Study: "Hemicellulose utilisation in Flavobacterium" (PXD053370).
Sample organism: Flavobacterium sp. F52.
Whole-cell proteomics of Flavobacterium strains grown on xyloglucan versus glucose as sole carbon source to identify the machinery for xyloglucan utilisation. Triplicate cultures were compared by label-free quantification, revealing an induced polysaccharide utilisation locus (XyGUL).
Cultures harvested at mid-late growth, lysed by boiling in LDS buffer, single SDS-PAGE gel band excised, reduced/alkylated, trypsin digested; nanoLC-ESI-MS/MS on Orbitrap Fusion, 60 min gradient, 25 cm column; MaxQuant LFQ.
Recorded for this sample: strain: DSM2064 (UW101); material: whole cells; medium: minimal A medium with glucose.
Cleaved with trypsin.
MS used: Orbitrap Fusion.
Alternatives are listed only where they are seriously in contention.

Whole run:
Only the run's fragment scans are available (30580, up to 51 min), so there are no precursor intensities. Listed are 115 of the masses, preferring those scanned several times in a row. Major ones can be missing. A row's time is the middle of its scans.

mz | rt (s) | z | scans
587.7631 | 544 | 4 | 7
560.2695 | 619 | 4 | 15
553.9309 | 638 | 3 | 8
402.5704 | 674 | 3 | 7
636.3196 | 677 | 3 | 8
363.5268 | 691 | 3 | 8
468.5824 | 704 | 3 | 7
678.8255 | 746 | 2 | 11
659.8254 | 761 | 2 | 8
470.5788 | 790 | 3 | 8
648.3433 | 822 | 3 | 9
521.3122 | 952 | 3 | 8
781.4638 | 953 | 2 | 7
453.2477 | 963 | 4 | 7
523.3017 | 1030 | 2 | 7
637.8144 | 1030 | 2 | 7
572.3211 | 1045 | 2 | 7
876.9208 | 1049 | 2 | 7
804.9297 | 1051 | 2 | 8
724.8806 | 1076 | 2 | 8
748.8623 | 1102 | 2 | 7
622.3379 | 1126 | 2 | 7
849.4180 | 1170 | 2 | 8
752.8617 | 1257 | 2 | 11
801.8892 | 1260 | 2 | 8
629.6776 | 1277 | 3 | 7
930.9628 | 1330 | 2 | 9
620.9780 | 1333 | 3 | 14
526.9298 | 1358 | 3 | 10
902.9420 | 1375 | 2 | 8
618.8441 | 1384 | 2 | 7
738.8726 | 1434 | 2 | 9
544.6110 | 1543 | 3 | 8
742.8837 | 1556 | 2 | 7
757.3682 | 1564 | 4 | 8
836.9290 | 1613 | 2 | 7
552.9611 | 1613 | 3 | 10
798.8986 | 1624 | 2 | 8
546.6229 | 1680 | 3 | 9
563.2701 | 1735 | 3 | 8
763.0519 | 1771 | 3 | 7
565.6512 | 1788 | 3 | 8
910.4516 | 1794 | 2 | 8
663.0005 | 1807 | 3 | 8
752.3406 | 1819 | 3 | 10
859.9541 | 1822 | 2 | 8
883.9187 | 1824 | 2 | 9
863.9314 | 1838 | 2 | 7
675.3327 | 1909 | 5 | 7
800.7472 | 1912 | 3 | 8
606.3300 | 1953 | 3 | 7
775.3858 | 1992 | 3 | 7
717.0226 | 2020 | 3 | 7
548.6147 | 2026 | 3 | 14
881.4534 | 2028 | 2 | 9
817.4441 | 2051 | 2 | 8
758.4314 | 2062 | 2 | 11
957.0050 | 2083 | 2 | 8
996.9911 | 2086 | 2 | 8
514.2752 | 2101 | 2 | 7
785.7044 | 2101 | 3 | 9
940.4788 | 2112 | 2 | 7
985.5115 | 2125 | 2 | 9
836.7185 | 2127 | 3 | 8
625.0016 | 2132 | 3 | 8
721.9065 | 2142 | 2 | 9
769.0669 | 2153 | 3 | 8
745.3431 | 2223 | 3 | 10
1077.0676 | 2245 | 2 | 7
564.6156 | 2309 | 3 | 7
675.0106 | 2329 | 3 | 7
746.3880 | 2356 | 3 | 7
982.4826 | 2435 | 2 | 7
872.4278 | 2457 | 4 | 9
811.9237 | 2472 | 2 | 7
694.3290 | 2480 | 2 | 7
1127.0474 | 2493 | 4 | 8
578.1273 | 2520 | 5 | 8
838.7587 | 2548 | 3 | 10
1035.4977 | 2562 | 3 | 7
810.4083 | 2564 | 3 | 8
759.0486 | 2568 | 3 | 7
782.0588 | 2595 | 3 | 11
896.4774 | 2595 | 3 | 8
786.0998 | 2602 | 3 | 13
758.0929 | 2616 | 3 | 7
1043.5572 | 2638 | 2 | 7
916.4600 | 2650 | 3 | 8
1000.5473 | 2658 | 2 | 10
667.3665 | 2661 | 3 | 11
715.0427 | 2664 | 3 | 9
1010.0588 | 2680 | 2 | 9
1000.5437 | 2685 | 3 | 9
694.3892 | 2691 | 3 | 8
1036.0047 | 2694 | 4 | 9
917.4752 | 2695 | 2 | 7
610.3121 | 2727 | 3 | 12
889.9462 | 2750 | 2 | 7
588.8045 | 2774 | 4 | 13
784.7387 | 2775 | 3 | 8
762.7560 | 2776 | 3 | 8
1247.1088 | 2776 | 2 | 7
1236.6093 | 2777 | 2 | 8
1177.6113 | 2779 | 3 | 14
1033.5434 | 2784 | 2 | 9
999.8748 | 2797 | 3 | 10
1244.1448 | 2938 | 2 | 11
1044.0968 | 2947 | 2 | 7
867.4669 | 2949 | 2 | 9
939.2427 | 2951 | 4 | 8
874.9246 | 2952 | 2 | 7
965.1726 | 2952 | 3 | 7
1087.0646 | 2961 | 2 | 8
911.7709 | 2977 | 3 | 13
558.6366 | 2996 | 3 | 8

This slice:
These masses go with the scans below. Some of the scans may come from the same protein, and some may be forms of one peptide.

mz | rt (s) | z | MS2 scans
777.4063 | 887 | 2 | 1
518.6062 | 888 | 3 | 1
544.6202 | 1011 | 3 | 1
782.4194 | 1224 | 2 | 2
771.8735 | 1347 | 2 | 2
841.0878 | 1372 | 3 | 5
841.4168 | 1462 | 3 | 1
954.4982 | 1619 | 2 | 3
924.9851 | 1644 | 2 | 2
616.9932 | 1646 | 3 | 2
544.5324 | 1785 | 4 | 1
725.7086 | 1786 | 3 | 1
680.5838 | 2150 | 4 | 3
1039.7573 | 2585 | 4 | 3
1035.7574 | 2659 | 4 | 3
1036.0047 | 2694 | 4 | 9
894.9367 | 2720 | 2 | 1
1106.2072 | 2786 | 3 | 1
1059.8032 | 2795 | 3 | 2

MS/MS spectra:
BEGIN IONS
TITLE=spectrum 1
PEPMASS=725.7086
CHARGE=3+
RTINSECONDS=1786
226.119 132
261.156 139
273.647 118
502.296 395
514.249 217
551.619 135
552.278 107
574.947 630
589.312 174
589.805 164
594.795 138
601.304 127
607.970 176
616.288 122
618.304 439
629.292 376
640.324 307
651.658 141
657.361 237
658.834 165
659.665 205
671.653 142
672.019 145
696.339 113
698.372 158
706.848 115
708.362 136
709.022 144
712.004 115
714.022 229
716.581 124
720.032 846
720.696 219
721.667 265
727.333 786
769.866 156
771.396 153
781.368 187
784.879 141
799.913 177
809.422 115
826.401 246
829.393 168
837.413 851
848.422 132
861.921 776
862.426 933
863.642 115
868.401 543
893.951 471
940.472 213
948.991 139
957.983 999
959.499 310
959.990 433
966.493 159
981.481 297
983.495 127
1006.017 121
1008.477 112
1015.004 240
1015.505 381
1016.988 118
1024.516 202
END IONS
Interpretation: FNLSDRENAIRIEDLQNK (0.90)
Annotated peaks: y2 +NK at 261.156, y4 +LQ at 502.296, y11++ at 657.361, b11++ at 658.834, b14++ +IED at 837.413, b15++ +L at 893.951, b16++ +Q at 957.983, b17++ +N at 1015.004, p-NH3+++ at 720.032, b17++ 13C at 1015.505
Likely also present: SHRPFEHNDRYVIAPVISYQIDDK/4 at m/z 725.62, with y5 at 618.304, y6 at 781.368, y7 at 868.401, y8 at 981.481

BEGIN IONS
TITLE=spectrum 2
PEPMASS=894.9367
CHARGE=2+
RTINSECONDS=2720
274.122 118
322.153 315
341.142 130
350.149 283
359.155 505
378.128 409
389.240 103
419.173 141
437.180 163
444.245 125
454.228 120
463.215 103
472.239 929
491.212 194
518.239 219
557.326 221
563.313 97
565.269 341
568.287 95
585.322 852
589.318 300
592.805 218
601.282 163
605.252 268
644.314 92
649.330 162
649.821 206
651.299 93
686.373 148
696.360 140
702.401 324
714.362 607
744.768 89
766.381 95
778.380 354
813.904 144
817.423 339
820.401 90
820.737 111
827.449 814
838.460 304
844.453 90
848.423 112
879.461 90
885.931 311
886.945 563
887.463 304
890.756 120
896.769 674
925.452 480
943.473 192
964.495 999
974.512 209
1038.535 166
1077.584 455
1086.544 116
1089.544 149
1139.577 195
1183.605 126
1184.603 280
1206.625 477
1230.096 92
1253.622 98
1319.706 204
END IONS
Interpretation: YWSVNTLFNVFENR (0.99)
Annotated peaks: y4 at 565.269, y6 +NV at 778.380, y7 +F at 925.452, y8 +L at 1038.535, y9 +T at 1139.577, y10 +N at 1253.622, b2 +YW at 350.149, b3 +S at 437.180, y7-H2O++ at 454.228, b3-H2O at 419.173, b4-H2O at 518.239, a2 at 322.153, p-H2O++ at 885.931
Likely also present: DFDINPFNYVLSTSR/2 at m/z 894.43, with b3 at 378.128, b4 at 491.212, y5 at 563.313, b5 at 605.252, y10 at 1183.605

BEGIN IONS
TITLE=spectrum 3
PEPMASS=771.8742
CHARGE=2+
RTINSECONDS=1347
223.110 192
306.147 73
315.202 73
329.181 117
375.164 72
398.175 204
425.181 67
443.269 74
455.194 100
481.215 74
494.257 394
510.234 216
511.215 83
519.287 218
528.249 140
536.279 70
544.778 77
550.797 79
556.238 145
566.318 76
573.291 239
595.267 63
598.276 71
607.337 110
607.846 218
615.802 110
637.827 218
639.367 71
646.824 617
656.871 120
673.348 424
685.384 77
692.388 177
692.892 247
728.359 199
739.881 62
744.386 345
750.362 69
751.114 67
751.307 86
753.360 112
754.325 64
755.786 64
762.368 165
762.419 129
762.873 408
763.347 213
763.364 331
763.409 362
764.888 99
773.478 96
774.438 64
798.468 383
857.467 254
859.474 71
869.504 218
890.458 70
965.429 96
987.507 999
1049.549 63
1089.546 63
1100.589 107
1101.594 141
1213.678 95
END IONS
Interpretation: SYFGTPIEESREK (0.99)
Source protein: UDP-3-O-[3-hydroxymyristoyl] glucosamine N-acyltransferase (SAMN02927916_2070, A0ABY0LNJ7, Flavobacterium anhuiense)
Annotated peaks: y4 at 519.287, y7 +IEE at 890.458, y8 +P at 987.507, y8++ at 494.257, y9++ +T at 544.778, y10++ +G at 573.291, y11++ +F at 646.824, y12++ +Y at 728.359, b3 +SYF at 398.175, b4 +G at 455.194, b5 +T at 556.238, y11-H2O++ at 637.827, a2 at 223.110, p-H2O++ at 762.873, p-NH3++ at 763.364
Likely also present: SAAVIDKIAPNESVK/2 at m/z 771.43, with b4 at 329.181, y6 at 673.348, b7 at 685.384, y7 at 744.386, b8 at 798.468, y8 at 857.467, b9 at 869.504, y10 at 1100.589, y11 at 1213.678

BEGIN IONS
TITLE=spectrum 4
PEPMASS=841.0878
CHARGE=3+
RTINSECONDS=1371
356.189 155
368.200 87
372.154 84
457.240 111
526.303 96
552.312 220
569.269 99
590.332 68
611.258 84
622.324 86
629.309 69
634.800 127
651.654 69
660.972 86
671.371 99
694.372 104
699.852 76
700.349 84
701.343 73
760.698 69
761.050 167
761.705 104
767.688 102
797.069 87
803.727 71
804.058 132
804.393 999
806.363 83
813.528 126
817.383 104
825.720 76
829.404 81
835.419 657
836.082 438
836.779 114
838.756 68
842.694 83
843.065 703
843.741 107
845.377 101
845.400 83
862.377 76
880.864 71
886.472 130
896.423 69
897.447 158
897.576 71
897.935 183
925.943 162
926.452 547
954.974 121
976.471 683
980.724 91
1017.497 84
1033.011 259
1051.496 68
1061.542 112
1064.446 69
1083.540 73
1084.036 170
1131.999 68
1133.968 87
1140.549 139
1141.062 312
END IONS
Interpretation: LQNTITGWPGGKPNAEDANRPER (0.90)
Annotated peaks: y11++ at 634.800, y15++ at 804.393, y16++ +W at 897.447, y18++ +TG at 976.471, y19++ +I at 1033.011, y20++ +T at 1083.540, y21++ +N at 1140.549, b3 +LQN at 356.189, b4 +T at 457.240, b6 +IT at 671.371, b18++ at 925.943, b5-H2O at 552.312, p-NH3+++ at 835.419, internal-NRP at 368.200, y20++ 13C at 1084.036

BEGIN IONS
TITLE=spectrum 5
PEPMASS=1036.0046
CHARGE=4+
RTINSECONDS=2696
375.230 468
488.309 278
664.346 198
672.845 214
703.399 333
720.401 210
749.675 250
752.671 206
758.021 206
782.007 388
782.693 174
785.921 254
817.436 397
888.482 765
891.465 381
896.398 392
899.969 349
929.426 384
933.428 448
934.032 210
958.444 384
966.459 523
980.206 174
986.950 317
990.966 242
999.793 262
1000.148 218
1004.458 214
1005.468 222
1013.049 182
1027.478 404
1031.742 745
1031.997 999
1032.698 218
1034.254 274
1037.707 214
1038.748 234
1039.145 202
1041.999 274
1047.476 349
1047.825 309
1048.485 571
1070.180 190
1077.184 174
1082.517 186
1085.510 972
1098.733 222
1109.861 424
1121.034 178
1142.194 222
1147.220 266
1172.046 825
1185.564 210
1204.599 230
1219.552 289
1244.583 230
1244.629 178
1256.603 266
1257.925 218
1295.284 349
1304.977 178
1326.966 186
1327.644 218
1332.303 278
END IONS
Interpretation: TLRPYDDKGN(deam)LEYYQNNWAPMNIVNELANNTLDIK (0.20); else TLRPYDDKGNLEYYQN(deam)NWAPMNIVNELANNTLDIK (0.05); else TLRPYDDKGNLEYYQNN(deam)WAPMNIVNELANNTLDIK (0.05)
The site of the modification is ambiguous.
Annotated peaks, assuming the first: y3 +DIK at 375.230, y4 +L at 488.309, y6 +NT at 703.399, y7 +N at 817.436, y8 +A at 888.482, y11 +NEL at 1244.629, y14++ +NIV at 785.921, y16++ +PM at 899.969, b15++ at 929.426, b18+++ +NNW at 758.021, b19++ +A at 1172.046, b23+++ at 933.428, b24+++ +V at 966.459, b25+++ +N at 1004.458, b26+++ +E at 1047.476, b34+++ at 1332.303, y13-NH3++ at 720.401, y16-NH3++ at 891.465, b11-H2O at 1256.603, p-NH3++++ at 1031.742, p-NH3++++ 13C at 1031.997

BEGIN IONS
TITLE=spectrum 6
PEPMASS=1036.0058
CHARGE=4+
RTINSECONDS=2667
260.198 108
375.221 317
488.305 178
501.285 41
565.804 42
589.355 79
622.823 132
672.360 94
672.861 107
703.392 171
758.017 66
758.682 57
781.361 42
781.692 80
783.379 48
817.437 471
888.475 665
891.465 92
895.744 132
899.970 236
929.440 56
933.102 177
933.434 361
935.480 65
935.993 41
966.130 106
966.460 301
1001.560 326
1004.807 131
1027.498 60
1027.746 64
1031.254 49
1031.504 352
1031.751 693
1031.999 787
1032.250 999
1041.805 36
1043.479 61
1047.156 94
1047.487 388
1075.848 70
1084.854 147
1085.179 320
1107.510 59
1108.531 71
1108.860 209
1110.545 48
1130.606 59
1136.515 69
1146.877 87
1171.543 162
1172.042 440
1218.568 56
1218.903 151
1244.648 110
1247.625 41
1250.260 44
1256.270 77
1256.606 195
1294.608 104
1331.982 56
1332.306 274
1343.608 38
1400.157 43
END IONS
Interpretation: TLRPYDDKGNLEYYQN(deam)NWAPMNIVNELANNTLDIK (0.30); else TLRPYDDKGNLEYYQNN(deam)WAPMNIVNELANNTLDIK (0.25); else TLRPYDDKGNLEYYQ(deam)NNWAPMNIVNELANNTLDIK (0.20); else TLRPYDDKGN(deam)LEYYQNNWAPMNIVNELANNTLDIK (0.15)
The site of the modification is ambiguous.
Annotated peaks, assuming the first: y2 +IK at 260.198, y3 +D at 375.221, y4 +L at 488.305, y5 +T at 589.355, y6 +N at 703.392, y7 +N at 817.437, y8 +A at 888.475, y9 +L at 1001.560, y9++ at 501.285, y10 +E at 1130.606, y10++ at 565.804, y11 +N at 1244.648, y11++ at 622.823, y12++ +V at 672.360, y16++ at 899.970, y17++ +A at 935.480, b13++ at 783.379, b17++ at 1043.479, b18++ +W at 1136.515, b18+++ at 758.017, b19++ +A at 1172.042, b19+++ at 781.692, b22+++ +PMN at 895.744, b23+++ +I at 933.434, b24+++ +V at 966.460, b26+++ +NE at 1047.487, b27+++ +L at 1085.179, b28+++ +A at 1108.860, b29+++ +N at 1146.877, b31+++ +NT at 1218.568, b32+++ +L at 1256.270, b33+++ +D at 1294.608, b34+++ +I at 1332.306, y16-NH3++ at 891.465, b11-NH3 at 1256.606, p-H2O++++ at 1031.504, p-NH3++++ at 1031.751, y12++ 13C at 672.861, p-NH3++++ 13C at 1031.999, p-NH3++++ 13C2 at 1032.250, b31+++ 13C at 1218.903

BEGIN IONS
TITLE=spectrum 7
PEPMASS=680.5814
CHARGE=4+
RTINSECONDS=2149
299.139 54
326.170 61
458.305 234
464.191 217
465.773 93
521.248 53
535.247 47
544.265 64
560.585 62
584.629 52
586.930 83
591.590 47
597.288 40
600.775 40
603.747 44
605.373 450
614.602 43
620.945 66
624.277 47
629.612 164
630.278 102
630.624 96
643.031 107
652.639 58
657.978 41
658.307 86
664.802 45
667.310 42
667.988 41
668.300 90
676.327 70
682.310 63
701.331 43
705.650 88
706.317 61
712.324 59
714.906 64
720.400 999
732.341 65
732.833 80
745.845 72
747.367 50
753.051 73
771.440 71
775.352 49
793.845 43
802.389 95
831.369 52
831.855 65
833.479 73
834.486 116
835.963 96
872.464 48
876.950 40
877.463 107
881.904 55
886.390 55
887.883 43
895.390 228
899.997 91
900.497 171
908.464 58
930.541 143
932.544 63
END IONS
Interpretation: YYHPEYEDHLKADQPLDFGLIR (0.90)
Annotated peaks: y4 at 458.305, y5 +F at 605.373, y6 +D at 720.400, y7 +L at 833.479, y8 +P at 930.541, y8++ at 465.773, b3 +YYH at 464.191, b13++ at 831.369, b14++ +Q at 895.390, b15+++ +P at 629.612, b16+++ +L at 667.310, b17+++ +D at 705.650, b14-H2O++ at 886.390, a2 at 299.139, p-NH3++++ at 676.327, internal-PLD at 326.170

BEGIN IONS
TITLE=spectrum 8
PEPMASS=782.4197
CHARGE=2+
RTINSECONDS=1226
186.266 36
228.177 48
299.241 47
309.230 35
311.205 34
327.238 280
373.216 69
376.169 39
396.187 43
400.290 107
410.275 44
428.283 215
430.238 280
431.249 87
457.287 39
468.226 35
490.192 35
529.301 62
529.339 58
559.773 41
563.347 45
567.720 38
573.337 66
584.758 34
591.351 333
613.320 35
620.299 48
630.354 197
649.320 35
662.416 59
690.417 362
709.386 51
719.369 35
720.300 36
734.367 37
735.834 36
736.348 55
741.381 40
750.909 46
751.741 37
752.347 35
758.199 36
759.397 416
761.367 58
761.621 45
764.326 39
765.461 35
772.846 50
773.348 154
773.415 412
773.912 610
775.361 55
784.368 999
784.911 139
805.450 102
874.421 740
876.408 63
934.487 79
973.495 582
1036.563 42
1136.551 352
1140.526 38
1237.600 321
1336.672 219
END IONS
Interpretation: KVVTYVDETVGPTR (0.99)
Annotated peaks: y3 +PTR at 373.216, y4 +G at 430.238, y5 +V at 529.301, y6 +T at 630.354, y7 +E at 759.397, y8 +D at 874.421, y9 +V at 973.495, y10 +Y at 1136.551, y11 +T at 1237.600, y12 +V at 1336.672, b3 +KVV at 327.238, b4 +T at 428.283, b5 +Y at 591.351, b6 +V at 690.417, b7 +D at 805.450, b8 +E at 934.487, y6-NH3 at 613.320, y7-H2O at 741.381, y10-H2O++ at 559.773, b3-H2O at 309.230, b4-H2O at 410.275, b5-H2O at 573.337, a3 at 299.241, a4 at 400.290, a6 at 662.416, p-H2O++ at 773.415, p-NH3++ at 773.912

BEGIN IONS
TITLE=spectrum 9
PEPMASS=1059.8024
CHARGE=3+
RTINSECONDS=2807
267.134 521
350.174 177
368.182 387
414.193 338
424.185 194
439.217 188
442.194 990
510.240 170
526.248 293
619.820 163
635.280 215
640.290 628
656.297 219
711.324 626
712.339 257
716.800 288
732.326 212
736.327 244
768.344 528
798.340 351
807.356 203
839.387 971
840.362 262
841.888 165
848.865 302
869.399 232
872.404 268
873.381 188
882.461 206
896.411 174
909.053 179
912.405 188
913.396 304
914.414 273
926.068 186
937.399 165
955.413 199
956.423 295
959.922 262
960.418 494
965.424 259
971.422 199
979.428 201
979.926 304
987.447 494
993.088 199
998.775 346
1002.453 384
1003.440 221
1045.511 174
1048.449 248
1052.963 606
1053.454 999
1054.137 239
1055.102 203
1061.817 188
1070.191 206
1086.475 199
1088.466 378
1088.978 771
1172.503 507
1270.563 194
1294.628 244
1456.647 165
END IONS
Interpretation: DAPASPTQTSESPYYTFNFAYQANSATTF (0.90)
Annotated peaks: y2 +TF at 267.134, y3 +T at 368.182, y4 +A at 439.217, y5 +S at 526.248, y7 +AN at 711.324, y8 +Q at 839.387, y9 +Y at 1002.453, y26+++ at 965.424, b5 at 442.194, b7 +PT at 640.290, b8 +Q at 768.344, b9 +T at 869.399, b10 +S at 956.423, b12 +ES at 1172.503, y3-H2O at 350.174, b5-H2O at 424.185, p-NH3+++ at 1054.137

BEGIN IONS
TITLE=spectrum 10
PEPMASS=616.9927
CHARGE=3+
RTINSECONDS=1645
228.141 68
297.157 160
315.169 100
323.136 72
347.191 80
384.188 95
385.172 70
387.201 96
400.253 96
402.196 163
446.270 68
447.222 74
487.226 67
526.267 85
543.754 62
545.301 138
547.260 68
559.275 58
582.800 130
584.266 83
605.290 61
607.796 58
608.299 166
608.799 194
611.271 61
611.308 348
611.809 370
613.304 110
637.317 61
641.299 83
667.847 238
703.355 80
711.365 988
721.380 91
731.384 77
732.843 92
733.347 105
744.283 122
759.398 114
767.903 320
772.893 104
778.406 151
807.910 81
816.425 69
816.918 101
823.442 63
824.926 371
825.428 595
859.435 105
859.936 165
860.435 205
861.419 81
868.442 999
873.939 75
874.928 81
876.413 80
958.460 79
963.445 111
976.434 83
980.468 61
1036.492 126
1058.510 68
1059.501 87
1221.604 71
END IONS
Interpretation: ISNISIGKEEGFQVEAK (0.99)
Annotated peaks: y3 +EAK at 347.191, y6 +FQV at 721.380, y7 +G at 778.406, y9 +EE at 1036.492, y10++ +K at 582.800, y11 +G at 1221.604, y11++ at 611.308, y12++ +I at 667.847, y13++ +S at 711.365, y14++ +I at 767.903, y15++ +N at 824.926, y16++ +S at 868.442, b3 +ISN at 315.169, y14-NH3++ at 759.398, y16-H2O++ at 859.435, y16-NH3++ at 859.936, b3-H2O at 297.157, b15-NH3++ at 807.910, internal-SNIS at 402.196, y11++ 13C at 611.809, y15++ 13C at 825.428, y16-NH3++ 13C at 860.435

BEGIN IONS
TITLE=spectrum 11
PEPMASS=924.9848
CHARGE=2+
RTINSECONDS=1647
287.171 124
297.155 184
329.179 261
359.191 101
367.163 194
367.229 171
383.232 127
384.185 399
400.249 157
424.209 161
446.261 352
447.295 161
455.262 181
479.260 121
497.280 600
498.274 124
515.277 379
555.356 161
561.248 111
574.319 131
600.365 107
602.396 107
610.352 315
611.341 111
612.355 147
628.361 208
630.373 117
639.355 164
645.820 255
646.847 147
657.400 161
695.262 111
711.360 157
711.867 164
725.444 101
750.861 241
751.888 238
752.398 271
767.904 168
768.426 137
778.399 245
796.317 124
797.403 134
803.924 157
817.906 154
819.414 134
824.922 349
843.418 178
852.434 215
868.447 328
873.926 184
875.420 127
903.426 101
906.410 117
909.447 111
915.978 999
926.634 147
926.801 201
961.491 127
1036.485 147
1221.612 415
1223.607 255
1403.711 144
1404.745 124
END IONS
Same neutral mass as scan 10, in a different charge state and at about the same time. Recurring here: that scan's y7, y9, y11, y13++, y14++, y15++ and y16++.
Interpretation: ISNISIGKEEGFQVEAK (0.99)
Annotated peaks: y4 at 446.261, y5 +Q at 574.319, y7 +GF at 778.399, y9 +EE at 1036.485, y11 +GK at 1221.612, y13++ +SI at 711.360, y14++ +I at 767.904, y15++ +N at 824.922, y16++ +S at 868.447, b5 at 515.277, b6 +I at 628.361, b13 at 1403.711, b14++ +V at 751.888, y3-H2O at 329.179, b3-H2O at 297.155, b6-H2O at 610.352, b6-NH3 at 611.341, b16-NH3++ at 843.418, a3 at 287.171, a6 at 600.365, p-H2O++ at 915.978, y13++ 13C at 711.867

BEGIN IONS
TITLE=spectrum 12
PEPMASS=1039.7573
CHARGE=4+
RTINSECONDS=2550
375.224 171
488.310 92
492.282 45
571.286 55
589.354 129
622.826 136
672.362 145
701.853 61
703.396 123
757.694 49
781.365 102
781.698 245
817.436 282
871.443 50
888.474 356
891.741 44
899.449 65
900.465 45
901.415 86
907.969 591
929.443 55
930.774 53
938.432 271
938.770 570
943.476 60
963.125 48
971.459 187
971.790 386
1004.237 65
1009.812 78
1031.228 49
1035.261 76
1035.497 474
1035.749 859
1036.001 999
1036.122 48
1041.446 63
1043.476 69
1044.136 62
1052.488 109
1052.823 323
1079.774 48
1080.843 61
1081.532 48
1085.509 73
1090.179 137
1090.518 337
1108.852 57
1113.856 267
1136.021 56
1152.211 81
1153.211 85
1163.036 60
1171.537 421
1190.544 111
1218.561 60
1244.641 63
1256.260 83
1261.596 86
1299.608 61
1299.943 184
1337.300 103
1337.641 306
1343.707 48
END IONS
Interpretation: TLRPYDDKGNLEYYQNNWAPM(ox)NIVNELANNTLDIK (0.90)
Annotated peaks: y3 +DIK at 375.224, y4 +L at 488.310, y5 +T at 589.354, y6 +N at 703.396, y7 +N at 817.436, y8 +A at 888.474, y11 +NEL at 1244.641, y11++ at 622.826, y12 +V at 1343.707, y12++ at 672.362, y16++ at 907.969, y17++ +A at 943.476, b12++ at 701.853, b18++ at 1136.021, b18+++ at 757.694, b19++ +A at 1171.537, b19+++ at 781.365, b23+++ at 938.432, b24+++ +V at 971.459, b26+++ +NE at 1052.488, b27+++ +L at 1090.179, b28+++ +A at 1113.856, b33+++ at 1299.608, b34+++ +I at 1337.300, y8-NH3 at 871.443, y9-H2O++ at 492.282, y16-NH3++ at 899.449, b19-NH3++ at 1163.036, p-H2O++++ at 1035.261, p-NH3++++ at 1035.497, internal-PM(ox)NIV at 571.286, b19+++ 13C at 781.698, b23+++ 13C at 938.770, b24+++ 13C at 971.790, p-NH3++++ 13C at 1035.749, p-NH3++++ 13C2 at 1036.001, b26+++ 13C at 1052.823, b27+++ 13C at 1090.518, b33+++ 13C at 1299.943, b34+++ 13C at 1337.641

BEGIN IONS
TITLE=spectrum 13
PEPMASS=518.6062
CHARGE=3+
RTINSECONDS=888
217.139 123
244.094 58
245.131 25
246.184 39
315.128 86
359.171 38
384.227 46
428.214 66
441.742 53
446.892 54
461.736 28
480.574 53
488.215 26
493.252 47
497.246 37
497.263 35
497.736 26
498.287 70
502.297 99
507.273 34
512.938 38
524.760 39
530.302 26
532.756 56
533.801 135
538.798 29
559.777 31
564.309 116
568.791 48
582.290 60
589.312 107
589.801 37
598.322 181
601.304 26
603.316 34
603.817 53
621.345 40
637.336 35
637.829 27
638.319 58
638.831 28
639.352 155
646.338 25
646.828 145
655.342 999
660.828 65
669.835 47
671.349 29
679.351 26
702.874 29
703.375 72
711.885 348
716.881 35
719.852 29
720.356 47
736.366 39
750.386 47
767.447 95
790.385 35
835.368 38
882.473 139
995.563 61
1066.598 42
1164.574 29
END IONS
Interpretation: MINEALDKHNAAVK (0.99)
Annotated peaks: y2 +VK at 246.184, y5 +NAA at 502.297, y6 +H at 639.352, y7 +K at 767.447, y7++ at 384.227, y8 +D at 882.473, y8++ at 441.742, y9 +L at 995.563, y9++ at 498.287, y10 +A at 1066.598, y10++ at 533.801, y11++ +E at 598.322, y12++ +N at 655.342, y13++ +I at 711.885, b2 +MI at 245.131, b3 +N at 359.171, b4 +E at 488.215, y11-H2O++ at 589.312, y11-NH3++ at 589.801, y12-H2O++ at 646.338, y12-NH3++ at 646.828, y13-H2O++ at 702.874, y13-NH3++ at 703.375, a2 at 217.139, internal-NE at 244.094, internal-NEA at 315.128, internal-INEA at 428.214

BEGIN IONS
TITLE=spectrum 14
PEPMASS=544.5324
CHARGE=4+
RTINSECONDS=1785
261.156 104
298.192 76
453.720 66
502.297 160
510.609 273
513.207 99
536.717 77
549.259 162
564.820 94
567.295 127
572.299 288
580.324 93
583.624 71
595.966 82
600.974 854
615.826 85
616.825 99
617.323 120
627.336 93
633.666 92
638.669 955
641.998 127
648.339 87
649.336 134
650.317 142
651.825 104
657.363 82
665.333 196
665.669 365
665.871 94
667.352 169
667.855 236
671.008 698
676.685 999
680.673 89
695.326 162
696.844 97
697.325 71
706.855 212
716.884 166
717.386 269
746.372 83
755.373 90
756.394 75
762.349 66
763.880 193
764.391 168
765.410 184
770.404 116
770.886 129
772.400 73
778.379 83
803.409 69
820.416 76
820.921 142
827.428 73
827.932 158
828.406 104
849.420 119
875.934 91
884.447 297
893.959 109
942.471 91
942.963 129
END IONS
Same neutral mass as scan 1, at another charge and at about the same time. Recurring here: scan 1's b15++, y2, y4 and y11++.
Interpretation: FNLSDRENAIRIEDLQNK (0.99)
Annotated peaks: y2 +NK at 261.156, y4 +LQ at 502.297, y5 +D at 617.323, y6 +E at 746.372, y9++ +IRI at 564.820, y11++ +NA at 657.363, y15+++ at 600.974, y16+++ +L at 638.669, y17+++ +N at 676.685, b15++ at 893.959, b11-NH3++ at 650.317, b12-NH3++ at 706.855, b13-H2O++ at 770.886, b14-H2O++ at 828.406

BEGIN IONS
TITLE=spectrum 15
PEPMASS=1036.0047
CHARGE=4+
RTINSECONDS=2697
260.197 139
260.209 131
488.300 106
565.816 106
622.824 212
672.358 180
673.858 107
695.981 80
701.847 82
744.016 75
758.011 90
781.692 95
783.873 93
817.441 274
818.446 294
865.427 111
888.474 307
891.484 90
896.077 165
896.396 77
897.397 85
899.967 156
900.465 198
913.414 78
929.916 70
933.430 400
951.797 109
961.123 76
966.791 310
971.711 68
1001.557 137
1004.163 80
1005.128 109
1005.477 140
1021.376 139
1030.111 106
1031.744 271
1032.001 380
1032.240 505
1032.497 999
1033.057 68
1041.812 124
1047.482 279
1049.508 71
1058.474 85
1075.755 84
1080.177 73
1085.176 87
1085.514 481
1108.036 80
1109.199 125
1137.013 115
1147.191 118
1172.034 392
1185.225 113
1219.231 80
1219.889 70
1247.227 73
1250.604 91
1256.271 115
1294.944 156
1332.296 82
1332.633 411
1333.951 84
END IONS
Interpretation: TLRPYDDKGNLEYYQN(deam)NWAPMNIVNELANNTLDIK (0.25); else TLRPYDDKGNLEYYQNN(deam)WAPMNIVNELANNTLDIK (0.20); else TLRPYDDKGN(deam)LEYYQNNWAPMNIVNELANNTLDIK (0.20)
The site of the modification is ambiguous.
Annotated peaks, assuming the first: y2 +IK at 260.197, y4 +LD at 488.300, y7 +NNT at 817.441, y8 +A at 888.474, y9 +L at 1001.557, y11++ +NE at 622.824, y12++ +V at 672.358, y16++ at 899.967, b12++ at 701.847, b17+++ at 695.981, b18+++ +W at 758.011, b19++ +A at 1172.034, b19+++ at 781.692, b23+++ at 933.430, b26+++ +VNE at 1047.482, b27+++ +L at 1085.176, b32+++ at 1256.271, b34+++ +DI at 1332.296, p-NH3++++ at 1031.744, y16++ 13C at 900.465, p-NH3++++ 13C at 1032.001

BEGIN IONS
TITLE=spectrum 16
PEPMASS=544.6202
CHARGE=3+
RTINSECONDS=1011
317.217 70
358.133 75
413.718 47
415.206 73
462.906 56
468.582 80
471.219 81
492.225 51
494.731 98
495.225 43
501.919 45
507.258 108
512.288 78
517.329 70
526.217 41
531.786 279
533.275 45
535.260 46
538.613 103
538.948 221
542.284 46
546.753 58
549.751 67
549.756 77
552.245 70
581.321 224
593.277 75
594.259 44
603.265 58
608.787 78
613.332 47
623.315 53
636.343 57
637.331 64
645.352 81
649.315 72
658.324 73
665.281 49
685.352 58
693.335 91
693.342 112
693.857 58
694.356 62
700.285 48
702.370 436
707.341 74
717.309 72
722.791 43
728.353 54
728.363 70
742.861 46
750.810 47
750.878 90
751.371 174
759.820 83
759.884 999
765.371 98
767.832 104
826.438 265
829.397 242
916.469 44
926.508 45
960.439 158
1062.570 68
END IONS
Interpretation: LDNQVHVGHDTVIGK (0.99)
Source protein: UDP-3-O-[3-hydroxymyristoyl] glucosamine N-acyltransferase (SAMN02927916_2070, A0ABY0LNJ7, Flavobacterium anhuiense)
Annotated peaks: y3 +IGK at 317.217, y5 +TV at 517.329, y8 +GHD at 826.438, y8++ at 413.718, y10 +HV at 1062.570, y10++ at 531.786, y11++ +V at 581.321, y12++ +Q at 645.352, y13++ +N at 702.370, y13+++ at 468.582, y14++ +D at 759.884, b4 at 471.219, b6 +VH at 707.341, b11++ at 608.787, b12++ +V at 658.324, y12-H2O++ at 636.343, y13-NH3++ at 693.857, y14-H2O++ at 750.878, y14-NH3++ at 751.371, b10-NH3++ at 549.751, b12-H2O++ at 649.315, p-H2O+++ at 538.613, p-NH3+++ at 538.948, internal-DNQ at 358.133, y13-NH3++ 13C at 694.356

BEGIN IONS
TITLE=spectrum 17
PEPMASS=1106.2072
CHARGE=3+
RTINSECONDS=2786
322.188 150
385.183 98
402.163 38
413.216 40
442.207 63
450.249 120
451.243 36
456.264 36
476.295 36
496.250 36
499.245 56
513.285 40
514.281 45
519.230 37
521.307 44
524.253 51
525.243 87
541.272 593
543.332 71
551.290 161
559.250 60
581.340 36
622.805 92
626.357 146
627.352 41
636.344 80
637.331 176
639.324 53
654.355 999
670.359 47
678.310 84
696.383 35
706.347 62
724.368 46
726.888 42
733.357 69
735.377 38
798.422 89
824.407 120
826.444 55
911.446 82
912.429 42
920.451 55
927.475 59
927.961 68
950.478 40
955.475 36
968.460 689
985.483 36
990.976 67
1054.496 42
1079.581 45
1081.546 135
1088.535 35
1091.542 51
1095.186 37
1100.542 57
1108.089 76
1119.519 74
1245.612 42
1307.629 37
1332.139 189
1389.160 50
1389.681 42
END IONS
Interpretation: GQQAGVLPQTVMQLADNTGYYLGSC(cam)LTQFR (0.90)
Annotated peaks: y2 +FR at 322.188, y3 +Q at 450.249, y4 +T at 551.290, y6 +C(cam)L at 824.407, y7 +S at 911.446, y8 +G at 968.460, y9 +L at 1081.546, y10++ +Y at 622.805, y19++ at 1119.519, y23++ at 1332.139, b4 at 385.183, b5 +G at 442.207, b6 +V at 541.272, b7 +L at 654.355, b11 at 1079.581, y11-H2O at 1389.681, b6-NH3 at 524.253, b7-H2O at 636.344, b7-NH3 at 637.331, a7 at 626.357, p-NH3+++ at 1100.542, internal-ADNT at 402.163

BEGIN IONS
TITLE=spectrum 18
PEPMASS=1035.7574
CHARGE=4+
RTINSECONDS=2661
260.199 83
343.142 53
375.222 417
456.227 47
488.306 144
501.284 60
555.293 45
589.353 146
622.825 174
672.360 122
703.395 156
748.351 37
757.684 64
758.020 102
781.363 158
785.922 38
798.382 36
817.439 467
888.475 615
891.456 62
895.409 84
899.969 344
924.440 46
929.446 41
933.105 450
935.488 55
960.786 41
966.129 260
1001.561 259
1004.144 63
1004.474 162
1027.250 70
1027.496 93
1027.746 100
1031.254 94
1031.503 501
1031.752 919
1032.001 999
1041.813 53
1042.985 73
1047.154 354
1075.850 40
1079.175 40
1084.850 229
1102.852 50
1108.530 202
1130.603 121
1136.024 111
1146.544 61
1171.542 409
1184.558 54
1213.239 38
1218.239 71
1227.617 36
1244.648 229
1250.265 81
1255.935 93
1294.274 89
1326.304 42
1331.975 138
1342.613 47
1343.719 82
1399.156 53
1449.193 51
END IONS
Against scan 12, the neutral mass is about 16.00 Da lighter. Recurring here: that scan's y5, y6, y7, y8, y11, y11++, y12 and y12++. Moved by the same mass, divided by the ion's charge: that scan's b23+++ to 933.105, b24+++ to 966.129, b26+++ to 1047.154, b27+++ to 1084.850, b28+++ to 1108.530.
Interpretation: TLRPYDDKGNLEYYQNNWAPMNIVNELANNTLDIK (0.99)
Annotated peaks: y2 +IK at 260.199, y3 +D at 375.222, y4 +L at 488.306, y5 +T at 589.353, y6 +N at 703.395, y7 +N at 817.439, y8 +A at 888.475, y9 +L at 1001.561, y9++ at 501.284, y10 +E at 1130.603, y11 +N at 1244.648, y11++ at 622.825, y12 +V at 1343.719, y12++ at 672.360, y14++ +NI at 785.922, y16++ +PM at 899.969, y17++ +A at 935.488, b17++ at 1042.985, b18++ +W at 1136.024, b18+++ at 757.684, b19++ +A at 1171.542, b19+++ at 781.363, b22++ +PMN at 1342.613, b22+++ at 895.409, b23++ +I at 1399.156, b23+++ at 933.105, b24+++ +V at 966.129, b25+++ +N at 1004.144, b26+++ +E at 1047.154, b27+++ +L at 1084.850, b28+++ +A at 1108.530, b29+++ +N at 1146.544, b30+++ +N at 1184.558, b31+++ +T at 1218.239, b32+++ +L at 1255.935, b33+++ +D at 1294.274, b34+++ +I at 1331.975, y11-NH3 at 1227.617, y16-NH3++ at 891.456, p-H2O++++ at 1031.254, p-NH3++++ at 1031.503, internal-PMN at 343.142, internal-PMNI at 456.227, internal-PMNIV at 555.293, b18+++ 13C at 758.020, b25+++ 13C at 1004.474, p-NH3++++ 13C at 1031.752, p-NH3++++ 13C2 at 1032.001

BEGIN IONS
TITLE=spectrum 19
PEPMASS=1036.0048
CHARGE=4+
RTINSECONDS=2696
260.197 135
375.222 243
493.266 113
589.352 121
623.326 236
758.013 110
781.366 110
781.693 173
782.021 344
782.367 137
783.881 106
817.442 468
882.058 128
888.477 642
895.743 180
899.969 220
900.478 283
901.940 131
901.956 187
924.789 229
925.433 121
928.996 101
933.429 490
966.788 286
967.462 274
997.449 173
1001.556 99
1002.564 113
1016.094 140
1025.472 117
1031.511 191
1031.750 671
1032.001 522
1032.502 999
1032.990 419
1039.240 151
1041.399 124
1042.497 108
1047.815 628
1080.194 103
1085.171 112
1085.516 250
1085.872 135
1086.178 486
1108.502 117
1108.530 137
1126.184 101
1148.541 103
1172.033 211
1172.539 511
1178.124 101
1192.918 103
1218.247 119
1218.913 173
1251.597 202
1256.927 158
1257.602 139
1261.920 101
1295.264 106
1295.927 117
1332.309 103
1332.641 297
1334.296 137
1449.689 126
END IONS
Interpretation: TLRPYDDKGN(deam)LEYYQNNWAPMNIVNELANNTLDIK (0.15); else TLR(cit)PYDDKGNLEYYQNNWAPMNIVNELANNTLDIK (0.10); else TLRPYDDKGNLEYYQN(deam)NWAPMNIVNELANNTLDIK (0.05)
The site of the modification is ambiguous.
Annotated peaks, assuming the first: y2 +IK at 260.197, y3 +D at 375.222, y5 +TL at 589.352, y7 +NN at 817.442, y8 +A at 888.477, y9 +L at 1001.556, y16++ at 899.969, y32+++ at 1257.602, b13++ at 783.881, b18+++ at 758.013, b19++ +A at 1172.033, b19+++ at 781.693, b22+++ +PMN at 895.743, b23+++ +I at 933.429, b27+++ at 1085.171, b34+++ at 1332.309, p-H2O++++ at 1031.511, p-NH3++++ at 1031.750, y16++ 13C at 900.478, y9 13C at 1002.564, p-NH3++++ 13C at 1032.001, b27+++ 13C at 1085.516, b19++ 13C at 1172.539, b34+++ 13C at 1332.641

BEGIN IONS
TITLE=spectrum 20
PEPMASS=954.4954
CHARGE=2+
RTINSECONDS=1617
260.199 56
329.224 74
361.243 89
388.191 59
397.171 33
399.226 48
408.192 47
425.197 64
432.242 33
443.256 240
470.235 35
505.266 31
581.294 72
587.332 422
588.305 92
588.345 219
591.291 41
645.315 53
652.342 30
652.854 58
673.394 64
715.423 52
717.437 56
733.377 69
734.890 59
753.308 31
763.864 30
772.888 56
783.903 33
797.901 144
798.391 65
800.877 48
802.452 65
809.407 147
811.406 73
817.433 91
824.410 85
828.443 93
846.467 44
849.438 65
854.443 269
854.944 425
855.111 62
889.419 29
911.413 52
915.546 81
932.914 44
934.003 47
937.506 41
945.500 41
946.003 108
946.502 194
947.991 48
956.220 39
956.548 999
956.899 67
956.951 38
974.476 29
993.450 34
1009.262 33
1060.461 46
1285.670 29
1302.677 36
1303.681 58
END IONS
Interpretation: TVLEYGSNELSKPETLK (0.99)
Annotated peaks: y2 +LK at 260.199, y3 +T at 361.243, y5 +PE at 587.332, y6 +K at 715.423, y7 +S at 802.452, y8 +L at 915.546, y12 at 1302.677, y13++ +Y at 733.377, y14++ +E at 797.901, y15++ +L at 854.443, b4 at 443.256, b9 at 993.450, y12-NH3 at 1285.670, b5-H2O at 588.305, b6-H2O at 645.315, b12-H2O++ at 652.342, p-H2O++ at 945.500, p-NH3++ at 946.003, internal-VLEY at 505.266, y15++ 13C at 854.944, p-NH3++ 13C at 946.502

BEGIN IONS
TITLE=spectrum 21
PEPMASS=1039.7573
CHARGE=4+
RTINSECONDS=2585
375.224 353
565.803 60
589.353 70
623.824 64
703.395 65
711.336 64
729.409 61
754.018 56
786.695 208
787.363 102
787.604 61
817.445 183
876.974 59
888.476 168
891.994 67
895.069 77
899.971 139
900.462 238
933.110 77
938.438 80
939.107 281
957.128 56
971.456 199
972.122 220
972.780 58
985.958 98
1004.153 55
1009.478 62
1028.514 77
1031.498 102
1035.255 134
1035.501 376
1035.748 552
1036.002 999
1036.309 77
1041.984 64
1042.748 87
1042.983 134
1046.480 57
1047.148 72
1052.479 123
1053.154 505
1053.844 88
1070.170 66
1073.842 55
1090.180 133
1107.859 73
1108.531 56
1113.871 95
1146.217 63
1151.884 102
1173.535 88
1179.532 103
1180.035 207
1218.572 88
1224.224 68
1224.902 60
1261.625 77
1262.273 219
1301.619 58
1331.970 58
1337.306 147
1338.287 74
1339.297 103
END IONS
The same precursor as scan 12. Shared peaks include that scan's b27+++, b28+++, b34+++, y3, y5, y6, y7 and y8.
Interpretation: TLRPYDDKGNLEYYQNNWAPM(ox)NIVNELANNTLDIK (0.80); else TLRPYDDKGNLEYYQNNW(ox)APMNIVNELANNTLDIK (0.10)
The site of the modification is ambiguous.
Annotated peaks, assuming the first: y3 +DIK at 375.224, y5 +TL at 589.353, y6 +N at 703.395, y7 +N at 817.445, y8 +A at 888.476, y10++ +EL at 565.803, b16++ at 985.958, b17++ +N at 1042.983, b23+++ at 938.438, b24+++ +V at 971.456, b25+++ +N at 1009.478, b26+++ +E at 1052.479, b27+++ +L at 1090.180, b28+++ +A at 1113.871, b29+++ +N at 1151.884, b34+++ at 1337.306, b9-H2O at 1028.514, p-H2O++++ at 1035.255, p-NH3++++ at 1035.501, p-NH3++++ 13C at 1035.748, p-NH3++++ 13C2 at 1036.002

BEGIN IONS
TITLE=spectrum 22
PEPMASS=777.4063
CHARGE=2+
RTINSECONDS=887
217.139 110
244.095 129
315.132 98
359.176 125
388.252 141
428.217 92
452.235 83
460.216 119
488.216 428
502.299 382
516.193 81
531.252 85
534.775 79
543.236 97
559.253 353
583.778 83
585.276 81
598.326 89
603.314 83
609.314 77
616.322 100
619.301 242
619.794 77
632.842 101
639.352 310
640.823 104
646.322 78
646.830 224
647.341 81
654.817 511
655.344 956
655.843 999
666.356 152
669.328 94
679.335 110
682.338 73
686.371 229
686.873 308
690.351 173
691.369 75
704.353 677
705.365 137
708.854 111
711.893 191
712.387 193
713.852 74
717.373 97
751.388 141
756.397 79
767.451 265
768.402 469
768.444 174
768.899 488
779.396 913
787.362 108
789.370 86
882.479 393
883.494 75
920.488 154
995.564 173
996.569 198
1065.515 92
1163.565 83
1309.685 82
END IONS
Same neutral mass as scan 13, at another charge and at about the same time. Shared peaks include that scan's y5, y6, y7, y8, y9, y11++, y12++ and y13++.
Interpretation: MINEALDKHNAAVK (0.99)
Annotated peaks: y4 at 388.252, y5 +N at 502.299, y6 +H at 639.352, y7 +K at 767.451, y8 +D at 882.479, y9 +L at 995.564, y11++ +EA at 598.326, y12 +N at 1309.685, y12++ at 655.344, y13++ +I at 711.893, b3 +MIN at 359.176, b4 +E at 488.216, b5 +A at 559.253, b7 +LD at 787.362, b10++ +KHN at 583.778, b11++ +A at 619.301, b12++ +A at 654.817, b13++ +V at 704.353, y12-NH3++ at 646.830, a2 at 217.139, p-H2O++ at 768.402, p-NH3++ at 768.899, internal-NEA at 315.132, y12++ 13C at 655.843, y9 13C at 996.569

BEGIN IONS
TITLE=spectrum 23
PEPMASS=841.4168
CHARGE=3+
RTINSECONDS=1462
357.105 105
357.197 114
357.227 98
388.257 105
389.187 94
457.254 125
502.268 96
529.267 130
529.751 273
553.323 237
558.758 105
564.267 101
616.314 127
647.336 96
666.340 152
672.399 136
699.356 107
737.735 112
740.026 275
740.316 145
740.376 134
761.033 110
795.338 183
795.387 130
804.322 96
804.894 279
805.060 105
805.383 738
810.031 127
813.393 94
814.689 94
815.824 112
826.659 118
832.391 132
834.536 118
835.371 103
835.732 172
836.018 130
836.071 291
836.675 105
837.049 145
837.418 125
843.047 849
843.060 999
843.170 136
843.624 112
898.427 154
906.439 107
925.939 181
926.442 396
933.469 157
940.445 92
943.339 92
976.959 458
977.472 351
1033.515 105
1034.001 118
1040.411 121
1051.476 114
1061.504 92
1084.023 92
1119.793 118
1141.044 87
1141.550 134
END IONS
Interpretation: LQNTITGWPGGKPN(deam)AEDANRPER (0.40); else LQNTITGWPGGKPNAEDAN(deam)RPER (0.40)
The site of the modification is ambiguous.
Annotated peaks, assuming the first: y12++ at 699.356, y15++ +PGG at 804.894, y18++ +TGW at 976.959, y19++ +I at 1033.515, y20++ +T at 1084.023, y21++ +N at 1141.044, y21+++ at 761.033, b18++ at 926.442, b20++ +NR at 1061.504, p-NH3+++ at 835.732, p-NH3+++ 13C at 836.071, y21++ 13C at 1141.550

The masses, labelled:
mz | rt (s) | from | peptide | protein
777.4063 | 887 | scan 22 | MINEALDKHNAAVK | -
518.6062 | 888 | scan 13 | MINEALDKHNAAVK | -
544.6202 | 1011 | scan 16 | LDNQVHVGHDTVIGK | UDP-3-O-[3-hydroxymyristoyl] glucosamine N-acyltransferase (A0ABY0LNJ7)
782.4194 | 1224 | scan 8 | KVVTYVDETVGPTR | -
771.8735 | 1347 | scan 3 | SYFGTPIEESREK | UDP-3-O-[3-hydroxymyristoyl] glucosamine N-acyltransferase (A0ABY0LNJ7)
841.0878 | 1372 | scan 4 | LQNTITGWPGGKPNAEDANRPER | -
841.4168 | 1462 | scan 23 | LQNTITGWPGGKPN(deam)AEDANRPER (only a guess) | -
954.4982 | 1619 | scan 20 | TVLEYGSNELSKPETLK | -
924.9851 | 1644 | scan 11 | ISNISIGKEEGFQVEAK | -
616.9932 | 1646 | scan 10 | ISNISIGKEEGFQVEAK | -
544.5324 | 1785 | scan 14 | FNLSDRENAIRIEDLQNK | -
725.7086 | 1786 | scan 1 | FNLSDRENAIRIEDLQNK | -
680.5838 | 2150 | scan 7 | YYHPEYEDHLKADQPLDFGLIR | -
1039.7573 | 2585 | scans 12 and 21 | TLRPYDDKGNLEYYQNNWAPM(ox)NIVNELANNTLDIK | -
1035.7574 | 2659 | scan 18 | TLRPYDDKGNLEYYQNNWAPMNIVNELANNTLDIK | -
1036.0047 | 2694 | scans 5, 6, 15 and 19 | TLRPYDDKGNLEYYQN(deam)NWAPMNIVNELANNTLDIK (site uncertain) | -
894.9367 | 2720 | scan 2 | YWSVNTLFNVFENR | -
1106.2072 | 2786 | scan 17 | GQQAGVLPQTVMQLADNTGYYLGSC(cam)LTQFR | -
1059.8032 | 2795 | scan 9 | DAPASPTQTSESPYYTFNFAYQANSATTF | -

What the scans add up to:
- Scans 3 and 16: 2 peptides of UDP-3-O-[3-hydroxymyristoyl] glucosamine N-acyltransferase (SAMN02927916_2070, A0ABY0LNJ7, Flavobacterium anhuiense). These scans cover residues 210-224 and 279-291 of its 309 residues.